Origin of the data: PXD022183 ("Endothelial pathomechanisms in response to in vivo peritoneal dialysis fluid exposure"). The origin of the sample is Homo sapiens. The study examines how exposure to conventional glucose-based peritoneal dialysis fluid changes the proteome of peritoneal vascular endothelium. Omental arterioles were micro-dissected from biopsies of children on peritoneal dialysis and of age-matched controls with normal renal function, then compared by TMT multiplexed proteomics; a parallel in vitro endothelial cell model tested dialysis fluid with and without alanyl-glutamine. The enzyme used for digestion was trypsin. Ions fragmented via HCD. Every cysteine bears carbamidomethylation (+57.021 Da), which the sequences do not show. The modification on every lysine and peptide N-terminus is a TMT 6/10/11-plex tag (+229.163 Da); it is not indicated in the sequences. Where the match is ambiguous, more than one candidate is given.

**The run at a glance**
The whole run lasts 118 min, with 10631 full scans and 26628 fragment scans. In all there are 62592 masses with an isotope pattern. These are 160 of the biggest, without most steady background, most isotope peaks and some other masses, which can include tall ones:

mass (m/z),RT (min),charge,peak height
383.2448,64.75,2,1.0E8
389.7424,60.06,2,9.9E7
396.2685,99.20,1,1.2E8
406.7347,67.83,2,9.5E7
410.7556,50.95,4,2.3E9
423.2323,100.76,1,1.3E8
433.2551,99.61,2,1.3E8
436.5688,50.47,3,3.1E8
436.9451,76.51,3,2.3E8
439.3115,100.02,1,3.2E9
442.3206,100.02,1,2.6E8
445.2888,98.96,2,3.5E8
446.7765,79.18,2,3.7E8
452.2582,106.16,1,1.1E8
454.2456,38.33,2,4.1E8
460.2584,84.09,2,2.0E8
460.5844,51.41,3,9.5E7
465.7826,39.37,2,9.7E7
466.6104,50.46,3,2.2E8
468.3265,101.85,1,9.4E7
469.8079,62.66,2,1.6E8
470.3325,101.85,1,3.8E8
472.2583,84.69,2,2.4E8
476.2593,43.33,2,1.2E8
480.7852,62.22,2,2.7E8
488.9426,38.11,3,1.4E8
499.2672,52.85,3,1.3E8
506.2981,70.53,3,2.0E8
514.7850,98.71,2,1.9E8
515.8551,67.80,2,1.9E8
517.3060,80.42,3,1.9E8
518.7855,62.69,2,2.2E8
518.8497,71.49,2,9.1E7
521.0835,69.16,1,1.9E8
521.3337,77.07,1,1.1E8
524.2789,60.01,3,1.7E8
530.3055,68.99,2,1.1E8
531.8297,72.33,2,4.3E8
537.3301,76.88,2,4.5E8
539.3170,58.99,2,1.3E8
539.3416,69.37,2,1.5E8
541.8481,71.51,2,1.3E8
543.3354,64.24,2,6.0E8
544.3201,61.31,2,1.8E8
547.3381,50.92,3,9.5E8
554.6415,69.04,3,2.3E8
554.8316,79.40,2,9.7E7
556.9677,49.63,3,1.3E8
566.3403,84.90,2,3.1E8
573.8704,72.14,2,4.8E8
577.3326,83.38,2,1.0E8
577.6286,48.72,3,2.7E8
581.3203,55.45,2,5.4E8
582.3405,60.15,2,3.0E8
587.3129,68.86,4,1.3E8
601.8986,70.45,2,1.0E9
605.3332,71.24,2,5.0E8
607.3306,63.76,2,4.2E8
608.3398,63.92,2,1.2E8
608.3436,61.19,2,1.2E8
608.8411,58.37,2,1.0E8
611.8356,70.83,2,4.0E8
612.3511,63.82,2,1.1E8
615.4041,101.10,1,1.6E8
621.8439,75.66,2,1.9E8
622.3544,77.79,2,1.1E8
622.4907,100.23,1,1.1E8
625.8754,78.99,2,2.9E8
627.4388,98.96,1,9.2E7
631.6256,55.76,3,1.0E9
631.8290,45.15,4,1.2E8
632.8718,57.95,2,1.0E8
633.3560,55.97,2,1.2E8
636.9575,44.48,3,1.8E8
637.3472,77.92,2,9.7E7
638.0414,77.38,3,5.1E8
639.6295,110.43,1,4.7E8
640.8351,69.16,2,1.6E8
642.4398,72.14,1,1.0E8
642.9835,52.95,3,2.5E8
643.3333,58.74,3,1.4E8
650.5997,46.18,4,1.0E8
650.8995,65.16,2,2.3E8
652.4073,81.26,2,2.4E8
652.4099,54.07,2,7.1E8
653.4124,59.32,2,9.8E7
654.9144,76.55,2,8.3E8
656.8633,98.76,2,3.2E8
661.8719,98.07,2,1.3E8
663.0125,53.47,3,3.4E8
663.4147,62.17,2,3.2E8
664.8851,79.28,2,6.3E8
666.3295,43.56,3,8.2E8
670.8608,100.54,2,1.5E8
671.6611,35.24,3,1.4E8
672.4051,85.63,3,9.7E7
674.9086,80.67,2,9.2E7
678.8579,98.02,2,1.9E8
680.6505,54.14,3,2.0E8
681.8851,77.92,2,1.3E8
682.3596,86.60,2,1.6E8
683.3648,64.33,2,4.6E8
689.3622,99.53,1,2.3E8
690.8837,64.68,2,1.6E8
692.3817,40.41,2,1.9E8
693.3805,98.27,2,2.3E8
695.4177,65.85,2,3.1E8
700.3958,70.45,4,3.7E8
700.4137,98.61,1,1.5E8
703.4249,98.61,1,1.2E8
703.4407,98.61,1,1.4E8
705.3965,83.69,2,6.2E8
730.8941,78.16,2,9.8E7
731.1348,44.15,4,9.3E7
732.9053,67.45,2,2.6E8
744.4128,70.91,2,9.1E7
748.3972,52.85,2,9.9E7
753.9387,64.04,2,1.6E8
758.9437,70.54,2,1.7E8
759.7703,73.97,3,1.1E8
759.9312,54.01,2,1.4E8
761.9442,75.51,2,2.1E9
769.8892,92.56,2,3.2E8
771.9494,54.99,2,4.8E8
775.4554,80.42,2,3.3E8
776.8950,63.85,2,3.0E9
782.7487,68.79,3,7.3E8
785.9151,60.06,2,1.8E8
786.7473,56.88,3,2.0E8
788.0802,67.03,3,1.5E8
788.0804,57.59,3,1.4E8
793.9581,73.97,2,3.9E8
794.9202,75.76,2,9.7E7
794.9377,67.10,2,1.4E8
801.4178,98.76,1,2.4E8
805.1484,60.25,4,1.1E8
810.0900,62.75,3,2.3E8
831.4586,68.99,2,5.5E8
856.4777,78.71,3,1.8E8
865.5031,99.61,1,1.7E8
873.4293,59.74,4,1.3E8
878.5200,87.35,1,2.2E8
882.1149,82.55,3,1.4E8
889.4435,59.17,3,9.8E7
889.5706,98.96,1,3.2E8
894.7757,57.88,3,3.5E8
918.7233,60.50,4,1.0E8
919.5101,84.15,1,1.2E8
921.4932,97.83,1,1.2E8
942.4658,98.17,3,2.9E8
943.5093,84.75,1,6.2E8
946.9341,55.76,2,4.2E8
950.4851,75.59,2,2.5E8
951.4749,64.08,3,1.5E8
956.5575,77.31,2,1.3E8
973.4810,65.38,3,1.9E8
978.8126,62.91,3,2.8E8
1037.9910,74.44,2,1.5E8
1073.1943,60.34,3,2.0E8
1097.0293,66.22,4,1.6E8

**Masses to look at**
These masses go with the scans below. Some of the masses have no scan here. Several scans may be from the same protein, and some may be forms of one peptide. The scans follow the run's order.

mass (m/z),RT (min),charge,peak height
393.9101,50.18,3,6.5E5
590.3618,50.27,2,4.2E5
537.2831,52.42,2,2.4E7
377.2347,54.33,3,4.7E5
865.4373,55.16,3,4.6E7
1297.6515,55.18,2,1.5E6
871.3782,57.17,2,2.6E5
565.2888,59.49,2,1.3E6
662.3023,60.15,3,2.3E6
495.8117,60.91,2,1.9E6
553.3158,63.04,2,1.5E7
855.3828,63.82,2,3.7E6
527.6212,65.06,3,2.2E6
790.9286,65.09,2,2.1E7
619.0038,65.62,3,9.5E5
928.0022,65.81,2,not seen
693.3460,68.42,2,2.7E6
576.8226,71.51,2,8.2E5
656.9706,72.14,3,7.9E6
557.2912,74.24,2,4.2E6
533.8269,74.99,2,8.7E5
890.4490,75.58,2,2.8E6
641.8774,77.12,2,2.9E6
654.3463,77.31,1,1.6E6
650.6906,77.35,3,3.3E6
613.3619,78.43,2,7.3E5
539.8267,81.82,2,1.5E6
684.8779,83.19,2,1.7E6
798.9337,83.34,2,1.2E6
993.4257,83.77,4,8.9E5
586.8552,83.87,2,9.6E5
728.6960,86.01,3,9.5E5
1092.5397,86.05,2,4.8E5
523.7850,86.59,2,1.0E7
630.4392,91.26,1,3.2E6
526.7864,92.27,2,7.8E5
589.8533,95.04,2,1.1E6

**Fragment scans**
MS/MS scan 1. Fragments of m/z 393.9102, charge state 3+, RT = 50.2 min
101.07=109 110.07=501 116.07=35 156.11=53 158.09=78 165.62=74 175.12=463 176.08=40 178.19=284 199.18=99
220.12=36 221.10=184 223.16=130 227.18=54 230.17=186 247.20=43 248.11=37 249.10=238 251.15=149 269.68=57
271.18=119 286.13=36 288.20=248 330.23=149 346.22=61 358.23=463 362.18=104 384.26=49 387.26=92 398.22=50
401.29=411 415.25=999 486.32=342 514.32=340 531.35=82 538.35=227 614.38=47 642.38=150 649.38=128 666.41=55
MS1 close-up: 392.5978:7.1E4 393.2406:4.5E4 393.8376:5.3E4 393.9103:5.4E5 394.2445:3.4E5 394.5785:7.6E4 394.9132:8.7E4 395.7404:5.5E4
Candidates:
1) QGVQHLLR - 99%
From: Unconventional myosin-If (MYO1F, O00160)
Interpreted peaks: 175.12 -> y1, 288.20 -> y2, 401.29 -> y3, 538.35 -> y4, 269.68 -> y4++, 666.41 -> y5, 358.23 -> b1, 415.25 -> b2, 514.32 -> b3, 642.38 -> b4, 158.09 -> y1-NH3, 271.18 -> y2-NH3, 384.26 -> y3-NH3, 649.38 -> y5-NH3, 398.22 -> b2-NH3, 330.23 -> a1, 387.26 -> a2, 486.32 -> a3, 614.38 -> a4, 199.18 -> int(LL-CO), 223.16 -> int(HL-CO), 227.18 -> int(LL), 251.15 -> int(HL), 101.07 -> Imm-Q, 110.07 -> Imm-H, 230.17 -> whole tag

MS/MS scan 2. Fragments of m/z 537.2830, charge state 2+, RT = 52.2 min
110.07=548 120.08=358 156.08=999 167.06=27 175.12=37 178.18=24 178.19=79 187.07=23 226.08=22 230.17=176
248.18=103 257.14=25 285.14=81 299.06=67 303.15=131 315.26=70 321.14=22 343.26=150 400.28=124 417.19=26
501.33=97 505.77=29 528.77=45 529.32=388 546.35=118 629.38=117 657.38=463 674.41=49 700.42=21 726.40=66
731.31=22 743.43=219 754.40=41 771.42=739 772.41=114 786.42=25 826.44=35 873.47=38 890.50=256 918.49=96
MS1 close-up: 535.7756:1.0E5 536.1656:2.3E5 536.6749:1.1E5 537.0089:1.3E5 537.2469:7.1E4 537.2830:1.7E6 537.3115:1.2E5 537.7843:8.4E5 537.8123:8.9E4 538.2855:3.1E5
Candidates:
1) LGEQNFH - 99%
From: Collagen alpha-2(VI) chain (COL6A2, P12110)
Interpreted peaks: 156.08 -> y1, 303.15 -> y2, 417.19 -> y3, 731.31 -> y6, 343.26 -> b1, 400.28 -> b2, 529.32 -> b3, 657.38 -> b4, 771.42 -> b5, 918.49 -> b6, 285.14 -> y2-H2O, 754.40 -> b5-NH3, 315.26 -> a1, 501.33 -> a3, 629.38 -> a4, 743.43 -> a5, 890.50 -> a6, 528.77 -> prec-NH3++, 187.07 -> int(GE), 110.07 -> Imm-H, 120.08 -> Imm-F, 230.17 -> whole tag

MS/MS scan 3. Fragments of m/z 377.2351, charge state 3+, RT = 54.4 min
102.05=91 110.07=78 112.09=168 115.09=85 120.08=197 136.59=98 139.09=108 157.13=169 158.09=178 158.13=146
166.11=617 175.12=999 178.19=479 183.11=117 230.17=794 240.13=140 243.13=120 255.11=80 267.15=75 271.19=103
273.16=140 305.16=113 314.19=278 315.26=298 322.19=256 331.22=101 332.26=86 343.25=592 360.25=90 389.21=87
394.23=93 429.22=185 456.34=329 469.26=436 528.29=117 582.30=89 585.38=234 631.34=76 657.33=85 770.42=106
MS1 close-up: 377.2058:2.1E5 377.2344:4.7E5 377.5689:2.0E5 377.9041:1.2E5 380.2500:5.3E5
Candidates:
1) ILEVDRR - 98%
From: FYVE, RhoGEF and PH domain-containing protein 5 (FGD5, Q6ZNL6)
Interpreted peaks: 175.12 -> y1, 331.22 -> y2, 166.11 -> y2++, 273.16 -> y4++, 394.23 -> y6++, 343.25 -> b1, 456.34 -> b2, 585.38 -> b3, 158.09 -> y1-NH3, 314.19 -> y2-NH3, 429.22 -> y3-NH3, 528.29 -> y4-NH3, 657.33 -> y5-NH3, 770.42 -> y6-NH3, 315.26 -> a1, 243.13 -> int(LE), 102.05 -> Imm-E, 112.09 -> Imm-R-NH3, 230.17 -> whole tag

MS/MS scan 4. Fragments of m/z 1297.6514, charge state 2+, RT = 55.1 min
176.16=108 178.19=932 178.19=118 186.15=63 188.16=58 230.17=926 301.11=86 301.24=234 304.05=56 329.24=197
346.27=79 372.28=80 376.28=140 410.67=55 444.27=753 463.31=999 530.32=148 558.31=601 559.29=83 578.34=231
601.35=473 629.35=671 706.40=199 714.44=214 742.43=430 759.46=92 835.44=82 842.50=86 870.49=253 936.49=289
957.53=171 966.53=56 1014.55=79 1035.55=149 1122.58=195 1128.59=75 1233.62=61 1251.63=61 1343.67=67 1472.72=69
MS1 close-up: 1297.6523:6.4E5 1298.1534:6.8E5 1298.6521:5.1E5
Candidates:
1) VDNALQSGNSQESVTEQDSK - 99%
From: Immunoglobulin kappa light chain (P0DOX7) (or a close relative)
Interpreted peaks: 376.28 -> y1, 463.31 -> y2, 578.34 -> y3, 706.40 -> y4, 835.44 -> y5, 936.49 -> y6, 1035.55 -> y7, 1122.58 -> y8, 1251.63 -> y9, 329.24 -> b1, 444.27 -> b2, 558.31 -> b3, 629.35 -> b4, 742.43 -> b5, 870.49 -> b6, 957.53 -> b7, 1128.59 -> b9, 1343.67 -> b11, 1472.72 -> b12, 1233.62 -> y9-H2O, 301.24 -> a1, 530.32 -> a3, 601.35 -> a4, 714.44 -> a5, 842.50 -> a6, 301.11 -> int(DNA), 230.17 -> whole tag

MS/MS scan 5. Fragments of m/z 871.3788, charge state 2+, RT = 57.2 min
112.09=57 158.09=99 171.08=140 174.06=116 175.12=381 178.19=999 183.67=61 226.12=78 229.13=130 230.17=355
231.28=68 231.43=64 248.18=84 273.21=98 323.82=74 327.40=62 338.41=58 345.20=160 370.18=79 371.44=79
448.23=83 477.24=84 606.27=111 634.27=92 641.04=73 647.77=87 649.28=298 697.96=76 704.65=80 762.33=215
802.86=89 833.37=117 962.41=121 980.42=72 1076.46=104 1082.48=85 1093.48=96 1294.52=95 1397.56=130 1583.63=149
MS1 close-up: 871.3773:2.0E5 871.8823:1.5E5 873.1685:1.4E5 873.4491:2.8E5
Candidates:
1) DCEQAENW[Dioxidation]MAAR - 90%
From: Spectrin alpha chain, non-erythrocytic 1 (SPTAN1, Q13813)
Interpreted peaks: 175.12 -> y1, 448.23 -> y4, 980.42 -> y8, 1397.56 -> y11, 345.20 -> b1, 634.27 -> b3, 762.33 -> b4, 833.37 -> b5, 962.41 -> b6, 1076.46 -> b7, 1294.52 -> b8, 158.09 -> y1-NH3, 229.13 -> y2-NH3, 649.28 -> y5-NH3, 477.24 -> a2, 606.27 -> a3, 112.09 -> Imm-R-NH3, 230.17 -> whole tag

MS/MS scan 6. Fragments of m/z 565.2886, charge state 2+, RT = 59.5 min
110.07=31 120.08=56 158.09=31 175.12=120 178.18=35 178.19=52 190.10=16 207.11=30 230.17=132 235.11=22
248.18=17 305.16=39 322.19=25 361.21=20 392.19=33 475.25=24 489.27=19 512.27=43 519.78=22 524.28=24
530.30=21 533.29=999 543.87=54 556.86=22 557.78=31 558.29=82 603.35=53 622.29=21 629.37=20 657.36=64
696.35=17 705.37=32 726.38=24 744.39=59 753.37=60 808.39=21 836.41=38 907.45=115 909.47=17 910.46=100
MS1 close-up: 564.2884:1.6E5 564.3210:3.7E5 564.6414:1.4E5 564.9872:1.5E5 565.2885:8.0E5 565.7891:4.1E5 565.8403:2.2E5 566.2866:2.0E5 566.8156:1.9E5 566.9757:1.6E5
Candidates:
1) M[Oxidation]GGMVSFR - 65%
2) MGGM[Oxidation]VSFR - 35%
From: Acetyl-CoA carboxylase 1 (ACACA, Q13085)
Interpreted peaks (first sequence): 175.12 -> y1, 322.19 -> y2, 696.35 -> y6, 753.37 -> y7, 622.29 -> b4, 808.39 -> b6, 158.09 -> y1-NH3, 305.16 -> y2-NH3, 392.19 -> y3-NH3, 558.29 -> b4-CH4SO, 657.36 -> b5-CH4SO, 744.39 -> b6-CH4SO, 533.29 -> prec-CH4SO++, 120.08 -> Imm-F, 230.17 -> whole tag

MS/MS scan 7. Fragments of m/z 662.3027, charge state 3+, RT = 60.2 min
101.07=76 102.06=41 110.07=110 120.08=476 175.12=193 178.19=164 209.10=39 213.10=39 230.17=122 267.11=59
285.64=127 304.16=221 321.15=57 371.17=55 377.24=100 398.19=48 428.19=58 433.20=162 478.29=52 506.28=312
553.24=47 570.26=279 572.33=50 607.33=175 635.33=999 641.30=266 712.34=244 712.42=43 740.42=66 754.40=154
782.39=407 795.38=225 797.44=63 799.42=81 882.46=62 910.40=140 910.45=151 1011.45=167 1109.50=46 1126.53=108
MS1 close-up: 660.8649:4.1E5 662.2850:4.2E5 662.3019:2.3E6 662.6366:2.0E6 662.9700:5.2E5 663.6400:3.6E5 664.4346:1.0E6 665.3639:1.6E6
Candidates:
1) FEEFQTDM[Oxidation]AAHEER - 99%
From: Spectrin alpha chain, non-erythrocytic 1 (SPTAN1, Q13813)
Interpreted peaks: 175.12 -> y1, 304.16 -> y2, 433.20 -> y3, 570.26 -> y4, 285.64 -> y4++, 641.30 -> y5, 321.15 -> y5++, 712.34 -> y6, 377.24 -> b1, 506.28 -> b2, 635.33 -> b3, 782.39 -> b4, 910.45 -> b5, 1126.53 -> b7, 553.24 -> y4-NH3, 795.38 -> y7-CH4SO, 910.40 -> y8-CH4SO, 1011.45 -> y9-CH4SO, 1109.50 -> b7-NH3, 478.29 -> a2, 607.33 -> a3, 754.40 -> a4, 882.46 -> a5, 209.10 -> int(AH), 267.11 -> int(HE), 101.07 -> Imm-Q, 102.06 -> Imm-E, 110.07 -> Imm-H, 120.08 -> Imm-F, 230.17 -> whole tag

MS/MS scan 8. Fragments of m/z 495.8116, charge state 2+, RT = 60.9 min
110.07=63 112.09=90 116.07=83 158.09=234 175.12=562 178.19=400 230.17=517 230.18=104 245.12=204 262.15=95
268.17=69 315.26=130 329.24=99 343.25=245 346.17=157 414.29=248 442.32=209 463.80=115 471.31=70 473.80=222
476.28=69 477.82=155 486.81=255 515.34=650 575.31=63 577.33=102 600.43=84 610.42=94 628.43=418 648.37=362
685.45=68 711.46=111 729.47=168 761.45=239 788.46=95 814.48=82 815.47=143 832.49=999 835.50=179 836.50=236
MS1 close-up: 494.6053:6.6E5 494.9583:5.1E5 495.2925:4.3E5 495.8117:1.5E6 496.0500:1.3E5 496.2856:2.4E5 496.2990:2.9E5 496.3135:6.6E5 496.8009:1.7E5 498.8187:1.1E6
Candidates:
1) LATLTSR - 99%
From: Protein phosphatase 1 regulatory subunit 12B (PPP1R12B, O60237)
Interpreted peaks: 175.12 -> y1, 262.15 -> y2, 476.28 -> y4, 577.33 -> y5, 648.37 -> y6, 343.25 -> b1, 414.29 -> b2, 515.34 -> b3, 628.43 -> b4, 729.47 -> b5, 158.09 -> y1-NH3, 245.12 -> y2-NH3, 346.17 -> y3-NH3, 610.42 -> b4-H2O, 711.46 -> b5-H2O, 315.26 -> a1, 600.43 -> a4, 486.81 -> prec-H2O++, 112.09 -> Imm-R-NH3, 230.17 -> whole tag

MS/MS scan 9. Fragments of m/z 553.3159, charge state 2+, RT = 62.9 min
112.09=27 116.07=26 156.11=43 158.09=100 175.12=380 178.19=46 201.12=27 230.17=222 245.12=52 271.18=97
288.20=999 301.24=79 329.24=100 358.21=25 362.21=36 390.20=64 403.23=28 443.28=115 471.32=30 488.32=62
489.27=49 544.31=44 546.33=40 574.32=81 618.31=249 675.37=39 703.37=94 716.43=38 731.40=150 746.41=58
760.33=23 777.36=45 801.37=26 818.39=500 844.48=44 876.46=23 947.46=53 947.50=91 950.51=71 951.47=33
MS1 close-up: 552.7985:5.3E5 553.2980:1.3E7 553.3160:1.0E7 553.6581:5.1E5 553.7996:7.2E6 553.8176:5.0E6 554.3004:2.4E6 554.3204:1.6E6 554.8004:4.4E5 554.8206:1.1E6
Candidates:
1) CVEILSR - 99%
From: 2-hydroxyacyl-CoA lyase 2 (ILVBL, A1L0T0)
Interpreted peaks: 175.12 -> y1, 488.32 -> y4, 716.43 -> y6, 390.20 -> b1, 489.27 -> b2, 618.31 -> b3, 731.40 -> b4, 844.48 -> b5, 158.09 -> y1-NH3, 245.12 -> y2-NH3, 358.21 -> y3-NH3, 362.21 -> a1, 544.31 -> prec-H2O++, 112.09 -> Imm-R-NH3, 230.17 -> whole tag
Likely interfering peptide: VNMEDLR, charge 2, m/z 553.30; its peaks: 288.20 -> y2, 403.23 -> y3, 443.28 -> b2, 574.32 -> b3, 703.37 -> b4, 777.36 -> y6, 818.39 -> b5

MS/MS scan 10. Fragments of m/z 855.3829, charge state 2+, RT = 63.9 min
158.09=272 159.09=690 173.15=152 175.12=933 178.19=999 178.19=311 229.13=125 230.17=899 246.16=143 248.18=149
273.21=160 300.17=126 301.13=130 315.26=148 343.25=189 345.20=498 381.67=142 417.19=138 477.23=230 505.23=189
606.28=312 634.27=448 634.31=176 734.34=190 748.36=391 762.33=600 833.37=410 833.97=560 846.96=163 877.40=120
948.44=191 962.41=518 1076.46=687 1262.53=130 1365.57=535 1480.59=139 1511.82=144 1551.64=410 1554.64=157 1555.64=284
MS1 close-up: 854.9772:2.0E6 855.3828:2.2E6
Against scan 5, this peptide measures about 31.99 Da lighter. Recurring here: scan 5's b1, b3, b4, b5, b6, b7 and y1. Shifted by that mass: that scan's b8 to 1262.53, y8 to 948.44, y11 to 1365.57.
Candidates:
1) DCEQAENWMAAR - 99%
From: Spectrin alpha chain, non-erythrocytic 1 (SPTAN1, Q13813)
Interpreted peaks: 175.12 -> y1, 246.16 -> y2, 634.31 -> y5, 748.36 -> y6, 877.40 -> y7, 948.44 -> y8, 1365.57 -> y11, 345.20 -> b1, 505.23 -> b2, 634.27 -> b3, 762.33 -> b4, 833.37 -> b5, 962.41 -> b6, 1076.46 -> b7, 1262.53 -> b8, 158.09 -> y1-NH3, 229.13 -> y2-NH3, 300.17 -> y3-NH3, 477.23 -> a2, 606.28 -> a3, 734.34 -> a4, 301.13 -> int(NW), 159.09 -> Imm-W, 230.17 -> whole tag

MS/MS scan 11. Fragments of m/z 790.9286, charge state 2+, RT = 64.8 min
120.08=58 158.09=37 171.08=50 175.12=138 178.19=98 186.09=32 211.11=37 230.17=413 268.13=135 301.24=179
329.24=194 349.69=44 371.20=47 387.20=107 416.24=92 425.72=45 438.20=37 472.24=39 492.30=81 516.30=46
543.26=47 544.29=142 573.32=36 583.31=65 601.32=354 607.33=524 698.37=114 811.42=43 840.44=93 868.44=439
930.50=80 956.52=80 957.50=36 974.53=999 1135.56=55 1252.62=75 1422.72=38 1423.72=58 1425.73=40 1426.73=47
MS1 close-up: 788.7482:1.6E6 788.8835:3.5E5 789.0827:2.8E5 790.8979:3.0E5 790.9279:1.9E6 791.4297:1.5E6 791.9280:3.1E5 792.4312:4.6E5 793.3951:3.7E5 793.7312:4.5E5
Candidates:
1) VYDPSTSTLNVR - 90%
From: Collagen alpha-1(XII) chain (COL12A1, Q99715)
Interpreted peaks: 175.12 -> y1, 974.53 -> y9, 1252.62 -> y11, 329.24 -> b1, 492.30 -> b2, 607.33 -> b3, 158.09 -> y1-NH3, 371.20 -> y3-NH3, 956.52 -> y9-H2O, 957.50 -> y9-NH3, 301.24 -> a1, 230.17 -> whole tag

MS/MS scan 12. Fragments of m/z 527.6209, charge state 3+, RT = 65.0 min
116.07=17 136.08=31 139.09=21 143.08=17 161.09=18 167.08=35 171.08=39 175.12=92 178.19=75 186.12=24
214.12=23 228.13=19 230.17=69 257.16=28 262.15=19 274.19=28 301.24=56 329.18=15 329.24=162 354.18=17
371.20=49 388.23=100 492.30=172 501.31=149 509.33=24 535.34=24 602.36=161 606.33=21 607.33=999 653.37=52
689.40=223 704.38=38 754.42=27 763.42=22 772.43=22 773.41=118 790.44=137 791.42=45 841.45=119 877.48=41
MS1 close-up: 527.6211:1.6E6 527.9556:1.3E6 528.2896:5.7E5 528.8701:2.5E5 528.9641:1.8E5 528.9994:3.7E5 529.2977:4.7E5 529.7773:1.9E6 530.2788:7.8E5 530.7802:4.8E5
The same neutral mass as scan 11, in a different charge state and at about the same time. Shared peaks include scan 11's b1, b2, b3 and y1.
Candidates:
1) VYDPSTSTLNVR - 99%
From: Collagen alpha-1(XII) chain (COL12A1, Q99715)
Interpreted peaks: 175.12 -> y1, 274.19 -> y2, 388.23 -> y3, 501.31 -> y4, 602.36 -> y5, 689.40 -> y6, 790.44 -> y7, 877.48 -> y8, 329.24 -> b1, 492.30 -> b2, 607.33 -> b3, 704.38 -> b4, 791.42 -> b5, 257.16 -> y2-NH3, 371.20 -> y3-NH3, 772.43 -> y7-H2O, 773.41 -> b5-H2O, 301.24 -> a1, 763.42 -> a5, 186.12 -> int(NV-CO), 214.12 -> int(NV), 228.13 -> int(LN), 329.18 -> int(TLN), 136.08 -> Imm-Y, 230.17 -> whole tag

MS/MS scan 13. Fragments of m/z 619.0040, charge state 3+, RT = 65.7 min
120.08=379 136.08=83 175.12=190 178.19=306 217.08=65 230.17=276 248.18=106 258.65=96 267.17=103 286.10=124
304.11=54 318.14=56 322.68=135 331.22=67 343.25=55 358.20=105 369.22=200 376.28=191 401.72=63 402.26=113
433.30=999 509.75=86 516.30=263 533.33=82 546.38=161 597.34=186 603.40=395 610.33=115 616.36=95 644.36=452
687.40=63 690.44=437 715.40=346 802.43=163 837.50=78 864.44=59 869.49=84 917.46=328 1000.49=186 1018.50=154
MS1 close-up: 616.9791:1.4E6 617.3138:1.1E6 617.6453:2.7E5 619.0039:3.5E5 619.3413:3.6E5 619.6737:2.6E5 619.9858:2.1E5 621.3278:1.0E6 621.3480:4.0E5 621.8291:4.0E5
Candidates:
1) TANQASDTFSGIGK - 99%
From: Adipogenesis regulatory factor (ADIRF, Q15847)
Interpreted peaks: 376.28 -> y1, 433.30 -> y2, 546.38 -> y3, 603.40 -> y4, 690.44 -> y5, 837.50 -> y6, 331.22 -> b1, 402.26 -> b2, 516.30 -> b3, 644.36 -> b4, 715.40 -> b5, 802.43 -> b6, 917.46 -> b7, 1018.50 -> b8, 1000.49 -> b8-H2O, 616.36 -> a4, 687.40 -> a5, 217.08 -> int(DT), 286.10 -> int(SDT-H2O), 304.11 -> int(SDT), 120.08 -> Imm-F, 230.17 -> whole tag

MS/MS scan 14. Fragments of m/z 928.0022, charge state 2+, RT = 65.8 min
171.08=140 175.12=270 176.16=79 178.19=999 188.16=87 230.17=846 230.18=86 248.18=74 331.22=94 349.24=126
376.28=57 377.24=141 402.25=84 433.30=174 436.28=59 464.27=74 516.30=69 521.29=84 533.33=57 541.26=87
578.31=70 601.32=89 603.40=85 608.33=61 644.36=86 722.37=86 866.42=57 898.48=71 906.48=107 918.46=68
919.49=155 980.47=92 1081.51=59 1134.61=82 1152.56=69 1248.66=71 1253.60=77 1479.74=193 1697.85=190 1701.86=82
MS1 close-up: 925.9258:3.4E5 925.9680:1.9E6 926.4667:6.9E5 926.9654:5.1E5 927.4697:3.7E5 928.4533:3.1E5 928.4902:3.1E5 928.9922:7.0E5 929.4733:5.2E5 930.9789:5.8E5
Same neutral mass as scan 13, in a different charge state and at about the same time. The peaks in common include that scan's b1, b2, b3, b4, y1, y2 and y4.
Candidates:
1) TANQASDTFSGIGK - 99%
From: Adipogenesis regulatory factor (ADIRF, Q15847)
Interpreted peaks: 376.28 -> y1, 433.30 -> y2, 603.40 -> y4, 331.22 -> b1, 402.25 -> b2, 516.30 -> b3, 644.36 -> b4, 1479.74 -> b13, 919.49 -> prec-NH3++, 230.17 -> whole tag

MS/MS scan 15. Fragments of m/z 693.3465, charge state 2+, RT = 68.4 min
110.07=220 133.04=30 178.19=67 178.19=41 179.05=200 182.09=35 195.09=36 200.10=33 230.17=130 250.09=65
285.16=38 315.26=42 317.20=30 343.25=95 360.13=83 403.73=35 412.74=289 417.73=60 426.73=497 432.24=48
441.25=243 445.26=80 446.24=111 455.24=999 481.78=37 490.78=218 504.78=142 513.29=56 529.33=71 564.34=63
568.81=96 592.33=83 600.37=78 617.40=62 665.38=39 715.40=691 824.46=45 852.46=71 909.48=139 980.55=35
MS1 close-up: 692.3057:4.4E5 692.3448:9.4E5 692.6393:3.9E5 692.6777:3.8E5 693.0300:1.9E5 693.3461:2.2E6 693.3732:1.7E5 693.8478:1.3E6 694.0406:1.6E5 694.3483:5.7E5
Candidates:
1) LWADHGVQAC - 99%
From: Guanine nucleotide-binding protein G(i) subunit alpha-2 (GNAI2, P04899)
Interpreted peaks: 179.05 -> y1, 250.09 -> y2, 343.25 -> b1, 529.33 -> b2, 600.37 -> b3, 715.40 -> b4, 852.46 -> b5, 426.73 -> b5++, 909.48 -> b6, 455.24 -> b6++, 504.78 -> b7++, 568.81 -> b8++, 360.13 -> y3-H2O, 417.73 -> b5-H2O++, 446.24 -> b6-H2O++, 315.26 -> a1, 824.46 -> a5, 195.09 -> int(HG), 200.10 -> int(QA), 285.16 -> int(GVQ), 110.07 -> Imm-H, 133.04 -> Imm-C(cam), 230.17 -> whole tag

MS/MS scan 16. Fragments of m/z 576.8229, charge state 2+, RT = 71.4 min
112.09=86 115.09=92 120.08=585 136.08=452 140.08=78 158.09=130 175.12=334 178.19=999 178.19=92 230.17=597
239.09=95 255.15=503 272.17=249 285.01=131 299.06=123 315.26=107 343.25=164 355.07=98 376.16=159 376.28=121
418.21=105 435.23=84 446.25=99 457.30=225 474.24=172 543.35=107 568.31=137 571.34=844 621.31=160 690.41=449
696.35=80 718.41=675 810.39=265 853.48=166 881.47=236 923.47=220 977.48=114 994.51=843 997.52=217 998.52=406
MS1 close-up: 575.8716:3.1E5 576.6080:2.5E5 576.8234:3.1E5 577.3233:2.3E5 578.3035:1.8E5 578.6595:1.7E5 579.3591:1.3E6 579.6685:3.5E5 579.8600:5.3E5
Candidates:
1) LNNFYPR - 99%
From: Immunoglobulin kappa light chain (P0DOX7) (or a close relative)
Interpreted peaks: 175.12 -> y1, 272.17 -> y2, 435.23 -> y3, 696.35 -> y5, 810.39 -> y6, 343.25 -> b1, 457.30 -> b2, 571.34 -> b3, 718.41 -> b4, 881.47 -> b5, 158.09 -> y1-NH3, 255.15 -> y2-NH3, 418.21 -> y3-NH3, 315.26 -> a1, 543.35 -> a3, 690.41 -> a4, 853.48 -> a5, 568.31 -> prec-NH3++, 376.16 -> int(NNF), 112.09 -> Imm-R-NH3, 120.08 -> Imm-F, 136.08 -> Imm-Y, 230.17 -> whole tag

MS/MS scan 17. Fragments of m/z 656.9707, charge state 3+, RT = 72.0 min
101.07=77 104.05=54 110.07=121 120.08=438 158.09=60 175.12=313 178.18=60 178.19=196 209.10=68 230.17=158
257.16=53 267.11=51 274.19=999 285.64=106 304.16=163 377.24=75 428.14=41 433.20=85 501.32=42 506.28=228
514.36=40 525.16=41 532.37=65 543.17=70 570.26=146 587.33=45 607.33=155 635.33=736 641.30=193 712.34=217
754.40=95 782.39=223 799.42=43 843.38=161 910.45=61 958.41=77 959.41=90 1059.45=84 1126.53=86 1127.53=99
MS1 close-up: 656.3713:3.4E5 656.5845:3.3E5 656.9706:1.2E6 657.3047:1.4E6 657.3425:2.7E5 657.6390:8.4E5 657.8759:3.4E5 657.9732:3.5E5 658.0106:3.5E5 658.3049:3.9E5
Against scan 7, the neutral mass is about 16.00 Da lighter. The peaks in common include scan 7's b7, y1, y2, y3, y4, y4++, y5 and y6.
Candidates:
1) FEEFQTDMAAHEER - 99%
From: Spectrin alpha chain, non-erythrocytic 1 (SPTAN1, Q13813)
Interpreted peaks: 175.12 -> y1, 304.16 -> y2, 433.20 -> y3, 570.26 -> y4, 285.64 -> y4++, 641.30 -> y5, 712.34 -> y6, 843.38 -> y7, 958.41 -> y8, 1059.45 -> y9, 377.24 -> b1, 506.28 -> b2, 635.33 -> b3, 782.39 -> b4, 910.45 -> b5, 1126.53 -> b7, 158.09 -> y1-NH3, 607.33 -> a3, 754.40 -> a4, 209.10 -> int(AH), 267.11 -> int(HE), 101.07 -> Imm-Q, 104.05 -> Imm-M, 110.07 -> Imm-H, 120.08 -> Imm-F, 230.17 -> whole tag, 959.41 -> y8 M+1, 1127.53 -> b7 M+1

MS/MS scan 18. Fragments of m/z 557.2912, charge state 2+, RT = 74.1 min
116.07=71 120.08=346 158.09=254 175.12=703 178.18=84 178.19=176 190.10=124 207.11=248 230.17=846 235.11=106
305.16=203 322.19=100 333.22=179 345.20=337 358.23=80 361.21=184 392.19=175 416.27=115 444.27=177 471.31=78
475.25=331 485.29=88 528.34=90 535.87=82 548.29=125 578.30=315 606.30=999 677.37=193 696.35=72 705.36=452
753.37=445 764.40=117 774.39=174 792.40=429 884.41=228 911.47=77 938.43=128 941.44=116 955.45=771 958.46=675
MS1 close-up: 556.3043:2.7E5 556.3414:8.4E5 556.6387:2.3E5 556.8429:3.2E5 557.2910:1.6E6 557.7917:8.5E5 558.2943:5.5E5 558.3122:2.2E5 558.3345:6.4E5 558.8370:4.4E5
Candidates:
1) MGGMVSFR - 99%
From: Acetyl-CoA carboxylase 1 (ACACA, Q13085)
Interpreted peaks: 175.12 -> y1, 322.19 -> y2, 696.35 -> y6, 753.37 -> y7, 361.21 -> b1, 475.25 -> b3, 606.30 -> b4, 705.36 -> b5, 792.40 -> b6, 158.09 -> y1-NH3, 305.16 -> y2-NH3, 392.19 -> y3-NH3, 774.39 -> b6-H2O, 333.22 -> a1, 578.30 -> a4, 677.37 -> a5, 764.40 -> a6, 548.29 -> prec-H2O++, 207.11 -> int(SF-CO), 235.11 -> int(SF), 120.08 -> Imm-F, 230.17 -> whole tag

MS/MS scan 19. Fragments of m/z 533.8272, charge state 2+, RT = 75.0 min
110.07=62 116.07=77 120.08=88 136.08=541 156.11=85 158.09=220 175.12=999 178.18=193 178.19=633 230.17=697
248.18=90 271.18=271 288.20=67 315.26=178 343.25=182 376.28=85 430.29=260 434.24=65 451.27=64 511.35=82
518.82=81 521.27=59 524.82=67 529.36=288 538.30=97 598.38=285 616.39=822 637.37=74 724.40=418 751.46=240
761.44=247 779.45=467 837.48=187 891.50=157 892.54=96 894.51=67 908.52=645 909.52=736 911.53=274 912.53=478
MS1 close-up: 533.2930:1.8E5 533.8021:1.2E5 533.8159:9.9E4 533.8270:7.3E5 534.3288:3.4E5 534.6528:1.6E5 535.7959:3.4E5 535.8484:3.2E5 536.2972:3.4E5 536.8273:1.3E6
Candidates:
1) LSVSYLR - 99%
From: Aryl hydrocarbon receptor repressor (AHRR, A9YTQ3) (or a close relative)
Interpreted peaks: 175.12 -> y1, 288.20 -> y2, 451.27 -> y3, 538.30 -> y4, 637.37 -> y5, 724.40 -> y6, 343.25 -> b1, 430.29 -> b2, 529.36 -> b3, 616.39 -> b4, 779.45 -> b5, 892.54 -> b6, 158.09 -> y1-NH3, 271.18 -> y2-NH3, 434.24 -> y3-NH3, 521.27 -> y4-NH3, 511.35 -> b3-H2O, 598.38 -> b4-H2O, 761.44 -> b5-H2O, 315.26 -> a1, 751.46 -> a5, 524.82 -> prec-H2O++, 136.08 -> Imm-Y, 230.17 -> whole tag

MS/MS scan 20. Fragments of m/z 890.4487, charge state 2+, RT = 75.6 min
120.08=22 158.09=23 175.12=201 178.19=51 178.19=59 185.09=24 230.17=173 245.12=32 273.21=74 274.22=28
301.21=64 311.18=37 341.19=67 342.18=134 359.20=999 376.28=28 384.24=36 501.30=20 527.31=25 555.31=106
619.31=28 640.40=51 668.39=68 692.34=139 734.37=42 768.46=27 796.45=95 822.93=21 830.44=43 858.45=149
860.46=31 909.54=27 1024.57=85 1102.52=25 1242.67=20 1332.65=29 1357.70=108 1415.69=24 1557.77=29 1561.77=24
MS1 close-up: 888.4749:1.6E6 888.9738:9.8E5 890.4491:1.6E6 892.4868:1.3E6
Candidates:
1) AM[Oxidation]GNLQIDFADPSR - 99%
From: Guanine nucleotide-binding protein G(i) subunit alpha-2 (GNAI2, P04899)
Interpreted peaks: 175.12 -> y1, 359.20 -> y3, 692.34 -> y6, 1332.65 -> y12, 301.21 -> b1, 619.31 -> b4, 860.46 -> b6, 158.09 -> y1-NH3, 245.12 -> y2-NH3, 341.19 -> y3-H2O, 342.18 -> y3-NH3, 1415.69 -> y13-CH4SO, 384.24 -> b2-CH4SO, 555.31 -> b4-CH4SO, 668.39 -> b5-CH4SO, 796.45 -> b6-CH4SO, 909.54 -> b7-CH4SO, 1024.57 -> b8-CH4SO, 1242.67 -> b10-CH4SO, 1357.70 -> b11-CH4SO, 273.21 -> a1, 858.45 -> prec-CH4SO++, 185.09 -> int(PS), 120.08 -> Imm-F, 230.17 -> whole tag

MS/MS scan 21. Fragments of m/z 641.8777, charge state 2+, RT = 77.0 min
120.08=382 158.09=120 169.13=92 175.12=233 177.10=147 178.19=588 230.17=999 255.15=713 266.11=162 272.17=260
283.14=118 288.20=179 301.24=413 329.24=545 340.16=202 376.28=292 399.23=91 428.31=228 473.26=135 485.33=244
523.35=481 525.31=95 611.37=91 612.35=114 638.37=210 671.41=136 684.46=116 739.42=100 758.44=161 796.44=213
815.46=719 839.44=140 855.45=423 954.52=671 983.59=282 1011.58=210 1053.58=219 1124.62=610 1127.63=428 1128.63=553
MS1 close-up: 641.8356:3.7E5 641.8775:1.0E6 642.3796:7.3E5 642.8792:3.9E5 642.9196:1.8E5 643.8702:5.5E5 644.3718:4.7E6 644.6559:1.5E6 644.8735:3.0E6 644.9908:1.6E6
Candidates:
1) VVGWSGPVPR - 99%
From: Host cell factor 1 (HCFC1, P51610)
Interpreted peaks: 175.12 -> y1, 272.17 -> y2, 525.31 -> y5, 612.35 -> y6, 855.45 -> y8, 954.52 -> y9, 329.24 -> b1, 428.31 -> b2, 485.33 -> b3, 671.41 -> b4, 758.44 -> b5, 815.46 -> b6, 1011.58 -> b8, 158.09 -> y1-NH3, 255.15 -> y2-NH3, 301.24 -> a1, 983.59 -> a8, 230.17 -> whole tag

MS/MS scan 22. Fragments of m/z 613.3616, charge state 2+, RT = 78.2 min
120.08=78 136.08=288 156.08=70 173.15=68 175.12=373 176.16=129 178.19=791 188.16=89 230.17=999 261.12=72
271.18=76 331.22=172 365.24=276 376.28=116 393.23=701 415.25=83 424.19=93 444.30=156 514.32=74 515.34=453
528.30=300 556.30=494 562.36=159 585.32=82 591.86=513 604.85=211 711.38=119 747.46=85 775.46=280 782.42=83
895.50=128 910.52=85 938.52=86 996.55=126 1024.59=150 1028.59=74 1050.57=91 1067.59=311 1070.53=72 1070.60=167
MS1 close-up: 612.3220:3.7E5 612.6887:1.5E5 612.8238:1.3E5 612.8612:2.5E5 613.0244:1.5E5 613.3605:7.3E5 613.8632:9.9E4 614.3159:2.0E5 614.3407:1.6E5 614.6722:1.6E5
Candidates:
1) TLAPYYLR - 99%
From: Heat shock protein beta-6 (HSPB6, O14558)
Interpreted peaks: 175.12 -> y1, 711.38 -> y5, 782.42 -> y6, 895.50 -> y7, 331.22 -> b1, 444.30 -> b2, 515.34 -> b3, 775.46 -> b5, 938.52 -> b6, 271.18 -> y2-NH3, 747.46 -> a5, 910.52 -> a6, 604.85 -> prec-NH3++, 424.19 -> int(PYY), 136.08 -> Imm-Y, 230.17 -> whole tag

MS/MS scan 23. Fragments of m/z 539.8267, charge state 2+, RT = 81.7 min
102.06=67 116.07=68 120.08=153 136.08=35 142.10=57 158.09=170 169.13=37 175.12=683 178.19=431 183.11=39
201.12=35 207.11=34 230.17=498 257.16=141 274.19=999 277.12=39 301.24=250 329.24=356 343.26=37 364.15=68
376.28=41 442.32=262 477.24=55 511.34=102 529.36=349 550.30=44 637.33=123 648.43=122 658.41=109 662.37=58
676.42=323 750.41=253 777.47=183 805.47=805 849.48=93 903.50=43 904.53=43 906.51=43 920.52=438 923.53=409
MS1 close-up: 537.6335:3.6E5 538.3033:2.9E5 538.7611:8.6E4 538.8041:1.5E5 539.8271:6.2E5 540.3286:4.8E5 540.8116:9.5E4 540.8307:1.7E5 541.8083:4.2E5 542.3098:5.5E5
Candidates:
1) VISFEVR - 99%
From: tRNA (adenine(58)-N(1))-methyltransferase, mitochondrial (TRMT61B, Q9BVS5)
Interpreted peaks: 175.12 -> y1, 274.19 -> y2, 550.30 -> y4, 637.33 -> y5, 750.41 -> y6, 329.24 -> b1, 442.32 -> b2, 529.36 -> b3, 676.42 -> b4, 805.47 -> b5, 904.53 -> b6, 158.09 -> y1-NH3, 257.16 -> y2-NH3, 511.34 -> b3-H2O, 658.41 -> b4-H2O, 301.24 -> a1, 648.43 -> a4, 777.47 -> a5, 183.11 -> int(IS-H2O), 201.12 -> int(IS), 277.12 -> int(FE), 364.15 -> int(SFE), 477.24 -> int(ISFE), 102.06 -> Imm-E, 120.08 -> Imm-F, 230.17 -> whole tag

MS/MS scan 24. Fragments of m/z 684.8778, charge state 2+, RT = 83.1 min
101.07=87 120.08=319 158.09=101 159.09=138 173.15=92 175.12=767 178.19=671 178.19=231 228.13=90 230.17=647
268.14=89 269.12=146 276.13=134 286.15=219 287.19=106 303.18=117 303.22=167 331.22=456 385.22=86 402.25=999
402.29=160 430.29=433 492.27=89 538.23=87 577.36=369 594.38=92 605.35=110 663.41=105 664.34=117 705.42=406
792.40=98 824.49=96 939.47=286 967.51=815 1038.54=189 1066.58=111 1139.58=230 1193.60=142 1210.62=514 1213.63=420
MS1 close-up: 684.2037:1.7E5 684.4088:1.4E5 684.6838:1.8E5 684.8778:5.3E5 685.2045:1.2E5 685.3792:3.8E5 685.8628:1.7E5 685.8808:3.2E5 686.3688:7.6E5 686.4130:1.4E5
Candidates:
1) TVFQFDVQR - 99%
From: Nardilysin (NRDC, O43847)
Interpreted peaks: 175.12 -> y1, 303.18 -> y2, 402.25 -> y3, 664.34 -> y5, 792.40 -> y6, 939.47 -> y7, 1038.54 -> y8, 331.22 -> b1, 430.29 -> b2, 577.36 -> b3, 705.42 -> b4, 967.51 -> b6, 1066.58 -> b7, 158.09 -> y1-NH3, 286.15 -> y2-NH3, 385.22 -> y3-NH3, 303.22 -> a1, 402.29 -> a2, 228.13 -> int(VQ), 276.13 -> int(FQ), 538.23 -> int(FQFD), 101.07 -> Imm-Q, 120.08 -> Imm-F, 230.17 -> whole tag

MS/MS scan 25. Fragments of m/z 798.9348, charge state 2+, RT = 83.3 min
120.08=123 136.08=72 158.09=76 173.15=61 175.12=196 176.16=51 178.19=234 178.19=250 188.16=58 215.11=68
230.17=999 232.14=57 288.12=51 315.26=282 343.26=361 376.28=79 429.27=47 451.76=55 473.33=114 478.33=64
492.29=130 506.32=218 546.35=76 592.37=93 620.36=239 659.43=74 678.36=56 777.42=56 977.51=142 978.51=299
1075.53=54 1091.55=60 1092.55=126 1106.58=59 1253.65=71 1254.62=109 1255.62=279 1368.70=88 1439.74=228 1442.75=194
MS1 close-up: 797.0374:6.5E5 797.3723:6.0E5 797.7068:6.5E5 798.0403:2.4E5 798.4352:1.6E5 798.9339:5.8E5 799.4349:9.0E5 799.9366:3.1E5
Candidates:
1) IYNPTTGEFLGR - 99%
From: Sodium/potassium-transporting ATPase subunit beta-3 (ATP1B3, P54709)
Interpreted peaks: 175.12 -> y1, 232.14 -> y2, 492.29 -> y4, 678.36 -> y6, 977.51 -> y9, 1091.55 -> y10, 1254.62 -> y11, 343.26 -> b1, 506.32 -> b2, 620.36 -> b3, 158.09 -> y1-NH3, 215.11 -> y2-NH3, 315.26 -> a1, 478.33 -> a2, 592.37 -> a3, 288.12 -> int(TGE), 120.08 -> Imm-F, 136.08 -> Imm-Y, 230.17 -> whole tag

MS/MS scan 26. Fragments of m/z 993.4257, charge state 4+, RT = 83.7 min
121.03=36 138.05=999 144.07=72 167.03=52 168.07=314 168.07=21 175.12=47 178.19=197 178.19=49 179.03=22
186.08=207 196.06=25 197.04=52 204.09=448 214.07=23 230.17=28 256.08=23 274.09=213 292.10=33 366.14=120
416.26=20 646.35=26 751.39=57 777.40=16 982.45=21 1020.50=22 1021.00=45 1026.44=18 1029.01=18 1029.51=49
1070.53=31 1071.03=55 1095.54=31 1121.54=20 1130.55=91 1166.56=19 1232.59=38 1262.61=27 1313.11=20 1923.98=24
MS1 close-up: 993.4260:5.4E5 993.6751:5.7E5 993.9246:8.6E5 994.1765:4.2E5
Candidates:
1) GTFTDCALAN[Glycan:HexNAc4Hex5NeuAc1]MTEQIR - 90%
From: Collagen alpha-2(VI) chain (COL6A2, P12110)
Interpreted peaks: 175.12 -> y1, 416.26 -> y3, 646.35 -> y5, 777.40 -> y6, 751.39 -> b5, 982.45 -> b7, 1095.54 -> b8, 1166.56 -> b9, 1262.61 -> b10-H2O, 138.05 -> HexNAc fragment, 144.07 -> HexNAc fragment, 168.07 -> HexNAc-2H2O, 186.08 -> HexNAc-H2O, 204.09 -> HexNAc, 274.09 -> NeuAc-H2O, 292.10 -> NeuAc, 366.14 -> HexHexNAc, 1029.01 -> Y0++, 1130.55 -> Y1++, 1313.11 -> Y3++, 230.17 -> whole tag

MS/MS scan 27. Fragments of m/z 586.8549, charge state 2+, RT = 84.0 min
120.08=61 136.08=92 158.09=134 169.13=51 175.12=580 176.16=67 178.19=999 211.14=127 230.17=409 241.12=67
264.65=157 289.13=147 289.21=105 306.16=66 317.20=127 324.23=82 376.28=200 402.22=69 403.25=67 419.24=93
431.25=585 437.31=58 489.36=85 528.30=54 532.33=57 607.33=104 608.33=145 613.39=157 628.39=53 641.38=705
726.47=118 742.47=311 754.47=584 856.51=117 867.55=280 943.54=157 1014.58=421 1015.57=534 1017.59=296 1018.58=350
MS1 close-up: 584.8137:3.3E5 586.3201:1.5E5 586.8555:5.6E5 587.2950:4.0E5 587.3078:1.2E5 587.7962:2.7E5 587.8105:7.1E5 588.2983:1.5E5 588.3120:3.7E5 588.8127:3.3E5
Candidates:
1) SNPLILMR - 99%
From: Tyrosine-protein kinase transmembrane receptor ROR2 (ROR2, Q01974)
Interpreted peaks: 175.12 -> y1, 306.16 -> y2, 419.24 -> y3, 532.33 -> y4, 742.47 -> y6, 856.51 -> y7, 317.20 -> b1, 431.25 -> b2, 528.30 -> b3, 641.38 -> b4, 754.47 -> b5, 867.55 -> b6, 158.09 -> y1-NH3, 289.13 -> y2-NH3, 402.22 -> y3-NH3, 628.39 -> y5-NH3, 289.21 -> a1, 403.25 -> a2, 613.39 -> a4, 726.47 -> a5, 211.14 -> int(PL), 324.23 -> int(PLI), 437.31 -> int(PLIL), 230.17 -> whole tag

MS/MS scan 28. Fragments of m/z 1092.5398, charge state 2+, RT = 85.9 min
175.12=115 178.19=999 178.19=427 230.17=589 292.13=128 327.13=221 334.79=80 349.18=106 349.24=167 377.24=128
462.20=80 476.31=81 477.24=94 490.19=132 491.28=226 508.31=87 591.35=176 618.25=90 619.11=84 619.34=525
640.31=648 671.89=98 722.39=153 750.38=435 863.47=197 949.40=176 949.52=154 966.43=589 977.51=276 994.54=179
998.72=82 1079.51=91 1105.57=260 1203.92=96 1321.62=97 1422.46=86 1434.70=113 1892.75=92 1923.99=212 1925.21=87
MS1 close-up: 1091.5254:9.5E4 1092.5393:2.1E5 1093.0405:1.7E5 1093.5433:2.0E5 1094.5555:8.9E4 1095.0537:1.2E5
Candidates:
1) FNQMLNQIPNDYQSSR - 99%
From: Collagen alpha-1(XII) chain (COL12A1, Q99715)
Interpreted peaks: 175.12 -> y1, 349.18 -> y3, 477.24 -> y4, 640.31 -> y5, 966.43 -> y8, 1079.51 -> y9, 1321.62 -> y11, 1434.70 -> y12, 377.24 -> b1, 491.28 -> b2, 619.34 -> b3, 750.38 -> b4, 863.47 -> b5, 977.51 -> b6, 1105.57 -> b7, 949.40 -> y8-NH3, 349.24 -> a1, 591.35 -> a3, 722.39 -> a4, 949.52 -> a6, 292.13 -> int(YQ), 327.13 -> int(PND), 490.19 -> int(PNDY), 618.25 -> int(PNDYQ), 230.17 -> whole tag

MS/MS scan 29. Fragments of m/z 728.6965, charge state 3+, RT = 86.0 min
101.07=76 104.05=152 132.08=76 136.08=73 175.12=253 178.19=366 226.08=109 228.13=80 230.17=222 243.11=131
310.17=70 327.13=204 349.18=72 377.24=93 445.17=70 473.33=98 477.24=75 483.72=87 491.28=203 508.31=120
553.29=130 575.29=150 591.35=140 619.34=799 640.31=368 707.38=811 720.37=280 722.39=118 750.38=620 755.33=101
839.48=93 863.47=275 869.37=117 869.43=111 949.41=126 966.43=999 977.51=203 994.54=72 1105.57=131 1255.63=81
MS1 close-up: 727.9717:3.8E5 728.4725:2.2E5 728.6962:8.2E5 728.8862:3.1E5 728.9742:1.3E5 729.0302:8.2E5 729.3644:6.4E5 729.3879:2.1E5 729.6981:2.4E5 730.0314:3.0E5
Same neutral mass as scan 28, at another charge and at about the same time. Shared peaks include that scan's b5, b6, b7, y1, y3, y4, y5 and y8.
Candidates:
1) FNQMLNQIPNDYQSSR - 99%
From: Collagen alpha-1(XII) chain (COL12A1, Q99715)
Interpreted peaks: 175.12 -> y1, 349.18 -> y3, 477.24 -> y4, 640.31 -> y5, 755.33 -> y6, 869.37 -> y7, 966.43 -> y8, 483.72 -> y8++, 377.24 -> b1, 491.28 -> b2, 619.34 -> b3, 750.38 -> b4, 863.47 -> b5, 977.51 -> b6, 1105.57 -> b7, 949.41 -> y8-NH3, 591.35 -> a3, 722.39 -> a4, 228.13 -> int(LN), 243.11 -> int(NQ), 327.13 -> int(PND), 101.07 -> Imm-Q, 104.05 -> Imm-M, 136.08 -> Imm-Y, 230.17 -> whole tag

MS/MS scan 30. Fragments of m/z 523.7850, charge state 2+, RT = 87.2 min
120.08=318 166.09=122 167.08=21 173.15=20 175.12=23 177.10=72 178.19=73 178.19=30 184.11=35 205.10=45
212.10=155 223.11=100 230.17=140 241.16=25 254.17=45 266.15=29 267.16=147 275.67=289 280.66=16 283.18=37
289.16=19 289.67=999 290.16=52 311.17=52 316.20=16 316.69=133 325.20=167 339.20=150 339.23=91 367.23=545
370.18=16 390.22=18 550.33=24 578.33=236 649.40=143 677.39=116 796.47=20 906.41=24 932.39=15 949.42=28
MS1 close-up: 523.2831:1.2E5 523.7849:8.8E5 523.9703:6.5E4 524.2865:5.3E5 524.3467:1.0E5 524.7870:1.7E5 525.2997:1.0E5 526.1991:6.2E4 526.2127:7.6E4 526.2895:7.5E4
Candidates:
1) HPNVFGF - 98%
From: Histidine-rich glycoprotein (HRG, P04196)
Interpreted peaks: 166.09 -> y1, 223.11 -> y2, 370.18 -> y3, 367.23 -> b1, 578.33 -> b3, 677.39 -> b4, 339.20 -> b4++, 205.10 -> y2-H2O, 339.23 -> a1, 550.33 -> a3, 649.40 -> a4, 311.17 -> int(PNV), 120.08 -> Imm-F, 230.17 -> whole tag

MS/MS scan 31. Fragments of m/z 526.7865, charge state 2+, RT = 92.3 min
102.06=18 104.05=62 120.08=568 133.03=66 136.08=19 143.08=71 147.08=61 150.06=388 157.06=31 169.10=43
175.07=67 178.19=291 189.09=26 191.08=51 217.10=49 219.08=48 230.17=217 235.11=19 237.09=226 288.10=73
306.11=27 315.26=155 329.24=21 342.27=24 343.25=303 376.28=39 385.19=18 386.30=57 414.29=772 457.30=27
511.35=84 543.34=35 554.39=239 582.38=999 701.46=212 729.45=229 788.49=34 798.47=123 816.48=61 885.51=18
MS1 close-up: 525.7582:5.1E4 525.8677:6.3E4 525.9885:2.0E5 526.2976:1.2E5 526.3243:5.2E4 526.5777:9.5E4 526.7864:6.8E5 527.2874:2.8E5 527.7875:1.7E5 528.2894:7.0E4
Candidates:
1) IAPAFSSM - 99%
From: Thioredoxin-like protein 1 (TXNL1, O43396)
Interpreted peaks: 150.06 -> y1, 237.09 -> y2, 343.25 -> b1, 414.29 -> b2, 511.35 -> b3, 582.38 -> b4, 729.45 -> b5, 816.48 -> b6, 219.08 -> y2-H2O, 306.11 -> y3-H2O, 798.47 -> b6-H2O, 885.51 -> b7-H2O, 315.26 -> a1, 386.30 -> a2, 554.39 -> a4, 701.46 -> a5, 788.49 -> a6, 147.08 -> int(SS-CO), 157.06 -> int(SS-H2O), 169.10 -> int(AP), 175.07 -> int(SS), 217.10 -> int(FS-H2O), 235.11 -> int(FS), 104.05 -> Imm-M, 120.08 -> Imm-F, 230.17 -> whole tag

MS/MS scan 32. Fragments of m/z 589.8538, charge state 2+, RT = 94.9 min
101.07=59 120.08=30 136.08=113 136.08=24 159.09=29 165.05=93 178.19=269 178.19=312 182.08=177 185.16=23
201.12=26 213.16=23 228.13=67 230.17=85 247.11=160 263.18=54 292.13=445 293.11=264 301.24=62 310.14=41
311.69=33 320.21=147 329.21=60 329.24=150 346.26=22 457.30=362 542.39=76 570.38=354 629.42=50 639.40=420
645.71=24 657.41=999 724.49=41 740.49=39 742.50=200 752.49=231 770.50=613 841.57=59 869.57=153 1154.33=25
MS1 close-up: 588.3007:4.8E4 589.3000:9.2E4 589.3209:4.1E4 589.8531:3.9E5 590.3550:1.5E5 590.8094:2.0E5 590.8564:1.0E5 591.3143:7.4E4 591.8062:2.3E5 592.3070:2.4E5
Candidates:
1) VQISLVQY - 99%
From: Collagen alpha-1(XII) chain (COL12A1, Q99715)
Interpreted peaks: 182.08 -> y1, 310.14 -> y2, 329.24 -> b1, 457.30 -> b2, 570.38 -> b3, 657.41 -> b4, 770.50 -> b5, 869.57 -> b6, 292.13 -> y2-H2O, 293.11 -> y2-NH3, 639.40 -> b4-H2O, 752.49 -> b5-H2O, 301.24 -> a1, 542.39 -> a3, 629.42 -> a4, 742.50 -> a5, 841.57 -> a6, 185.16 -> int(LV-CO), 201.12 -> int(IS), 213.16 -> int(LV), 228.13 -> int(VQ), 101.07 -> Imm-Q, 136.08 -> Imm-Y, 230.17 -> whole tag

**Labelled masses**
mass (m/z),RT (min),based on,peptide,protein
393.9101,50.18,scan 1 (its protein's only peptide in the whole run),QGVQHLLR,MYO1F (rests on one peptide)
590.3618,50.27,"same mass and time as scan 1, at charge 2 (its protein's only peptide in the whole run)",QGVQHLLR,MYO1F (rests on one peptide)
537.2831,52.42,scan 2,LGEQNFH,COL6A2
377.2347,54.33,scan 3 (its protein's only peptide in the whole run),ILEVDRR,FGD5 (rests on one peptide)
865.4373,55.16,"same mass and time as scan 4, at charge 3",VDNALQSGNSQESVTEQDSK,Immunoglobulin kappa light chain (P0DOX7) (or a close relative)
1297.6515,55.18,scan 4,VDNALQSGNSQESVTEQDSK,Immunoglobulin kappa light chain (P0DOX7) (or a close relative)
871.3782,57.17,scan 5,DCEQAENW[Dioxidation]MAAR,SPTAN1
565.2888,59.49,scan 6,M[Oxidation]GGMVSFR (site uncertain),ACACA
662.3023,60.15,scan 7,FEEFQTDM[Oxidation]AAHEER,SPTAN1
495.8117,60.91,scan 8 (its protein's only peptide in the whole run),LATLTSR,PPP1R12B (rests on one peptide)
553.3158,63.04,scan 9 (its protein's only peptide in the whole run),CVEILSR,ILVBL (rests on one peptide)
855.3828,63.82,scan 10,DCEQAENWMAAR,SPTAN1
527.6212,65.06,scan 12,VYDPSTSTLNVR,COL12A1
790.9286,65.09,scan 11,VYDPSTSTLNVR,COL12A1
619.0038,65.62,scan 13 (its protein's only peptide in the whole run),TANQASDTFSGIGK,ADIRF (rests on one peptide)
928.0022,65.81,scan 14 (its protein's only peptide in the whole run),TANQASDTFSGIGK,ADIRF (rests on one peptide)
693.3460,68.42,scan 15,LWADHGVQAC,GNAI2
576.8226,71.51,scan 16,LNNFYPR,Immunoglobulin kappa light chain (P0DOX7) (or a close relative)
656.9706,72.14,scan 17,FEEFQTDMAAHEER,SPTAN1
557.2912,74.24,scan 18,MGGMVSFR,ACACA
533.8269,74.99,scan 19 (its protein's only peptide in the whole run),LSVSYLR,AHRR (or a close relative) (rests on one peptide)
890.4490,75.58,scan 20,AM[Oxidation]GNLQIDFADPSR,GNAI2
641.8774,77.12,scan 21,VVGWSGPVPR,HCFC1
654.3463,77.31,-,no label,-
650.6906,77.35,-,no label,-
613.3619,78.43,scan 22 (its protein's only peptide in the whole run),TLAPYYLR,HSPB6 (rests on one peptide)
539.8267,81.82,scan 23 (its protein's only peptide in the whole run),VISFEVR,TRMT61B (rests on one peptide)
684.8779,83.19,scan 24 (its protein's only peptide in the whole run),TVFQFDVQR,NRDC (rests on one peptide)
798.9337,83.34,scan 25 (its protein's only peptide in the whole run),IYNPTTGEFLGR,ATP1B3 (rests on one peptide)
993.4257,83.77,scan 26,GTFTDCALAN[Glycan:HexNAc4Hex5NeuAc1]MTEQIR,COL6A2
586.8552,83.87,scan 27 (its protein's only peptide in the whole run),SNPLILMR,ROR2 (rests on one peptide)
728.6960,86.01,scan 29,FNQMLNQIPNDYQSSR,COL12A1
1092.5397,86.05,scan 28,FNQMLNQIPNDYQSSR,COL12A1
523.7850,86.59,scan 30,HPNVFGF,HRG
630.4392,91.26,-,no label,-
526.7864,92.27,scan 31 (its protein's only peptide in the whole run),IAPAFSSM,TXNL1 (rests on one peptide)
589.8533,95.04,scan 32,VQISLVQY,COL12A1

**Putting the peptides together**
- Scans 2 and 26: 2 peptides of Collagen alpha-2(VI) chain (COL6A2, P12110). These scans cover residues 131-146 and 844-850 of its 1019 residues.
- Scans 4 and 16: 2 peptides of Immunoglobulin kappa light chain (P0DOX7). These scans cover residues 136-142 and 150-169 of its 214 residues. Each could also come from a close relative.
- Scans 5, 7, 10 and 17: 2 peptides of Spectrin alpha chain, non-erythrocytic 1 (SPTAN1, Q13813). These scans cover residues 191-204 and 1453-1464 of its 2472 residues.
- Scans 11, 12, 28, 29 and 32: 3 peptides of Collagen alpha-1(XII) chain (COL12A1, Q99715). These scans cover residues 477-484, 1852-1863 and 2923-2938 of its 3063 residues.
- Scans 15 and 20: 2 peptides of Guanine nucleotide-binding protein G(i) subunit alpha-2 (GNAI2, P04899). These scans cover residues 87-100 and 131-140 of its 355 residues.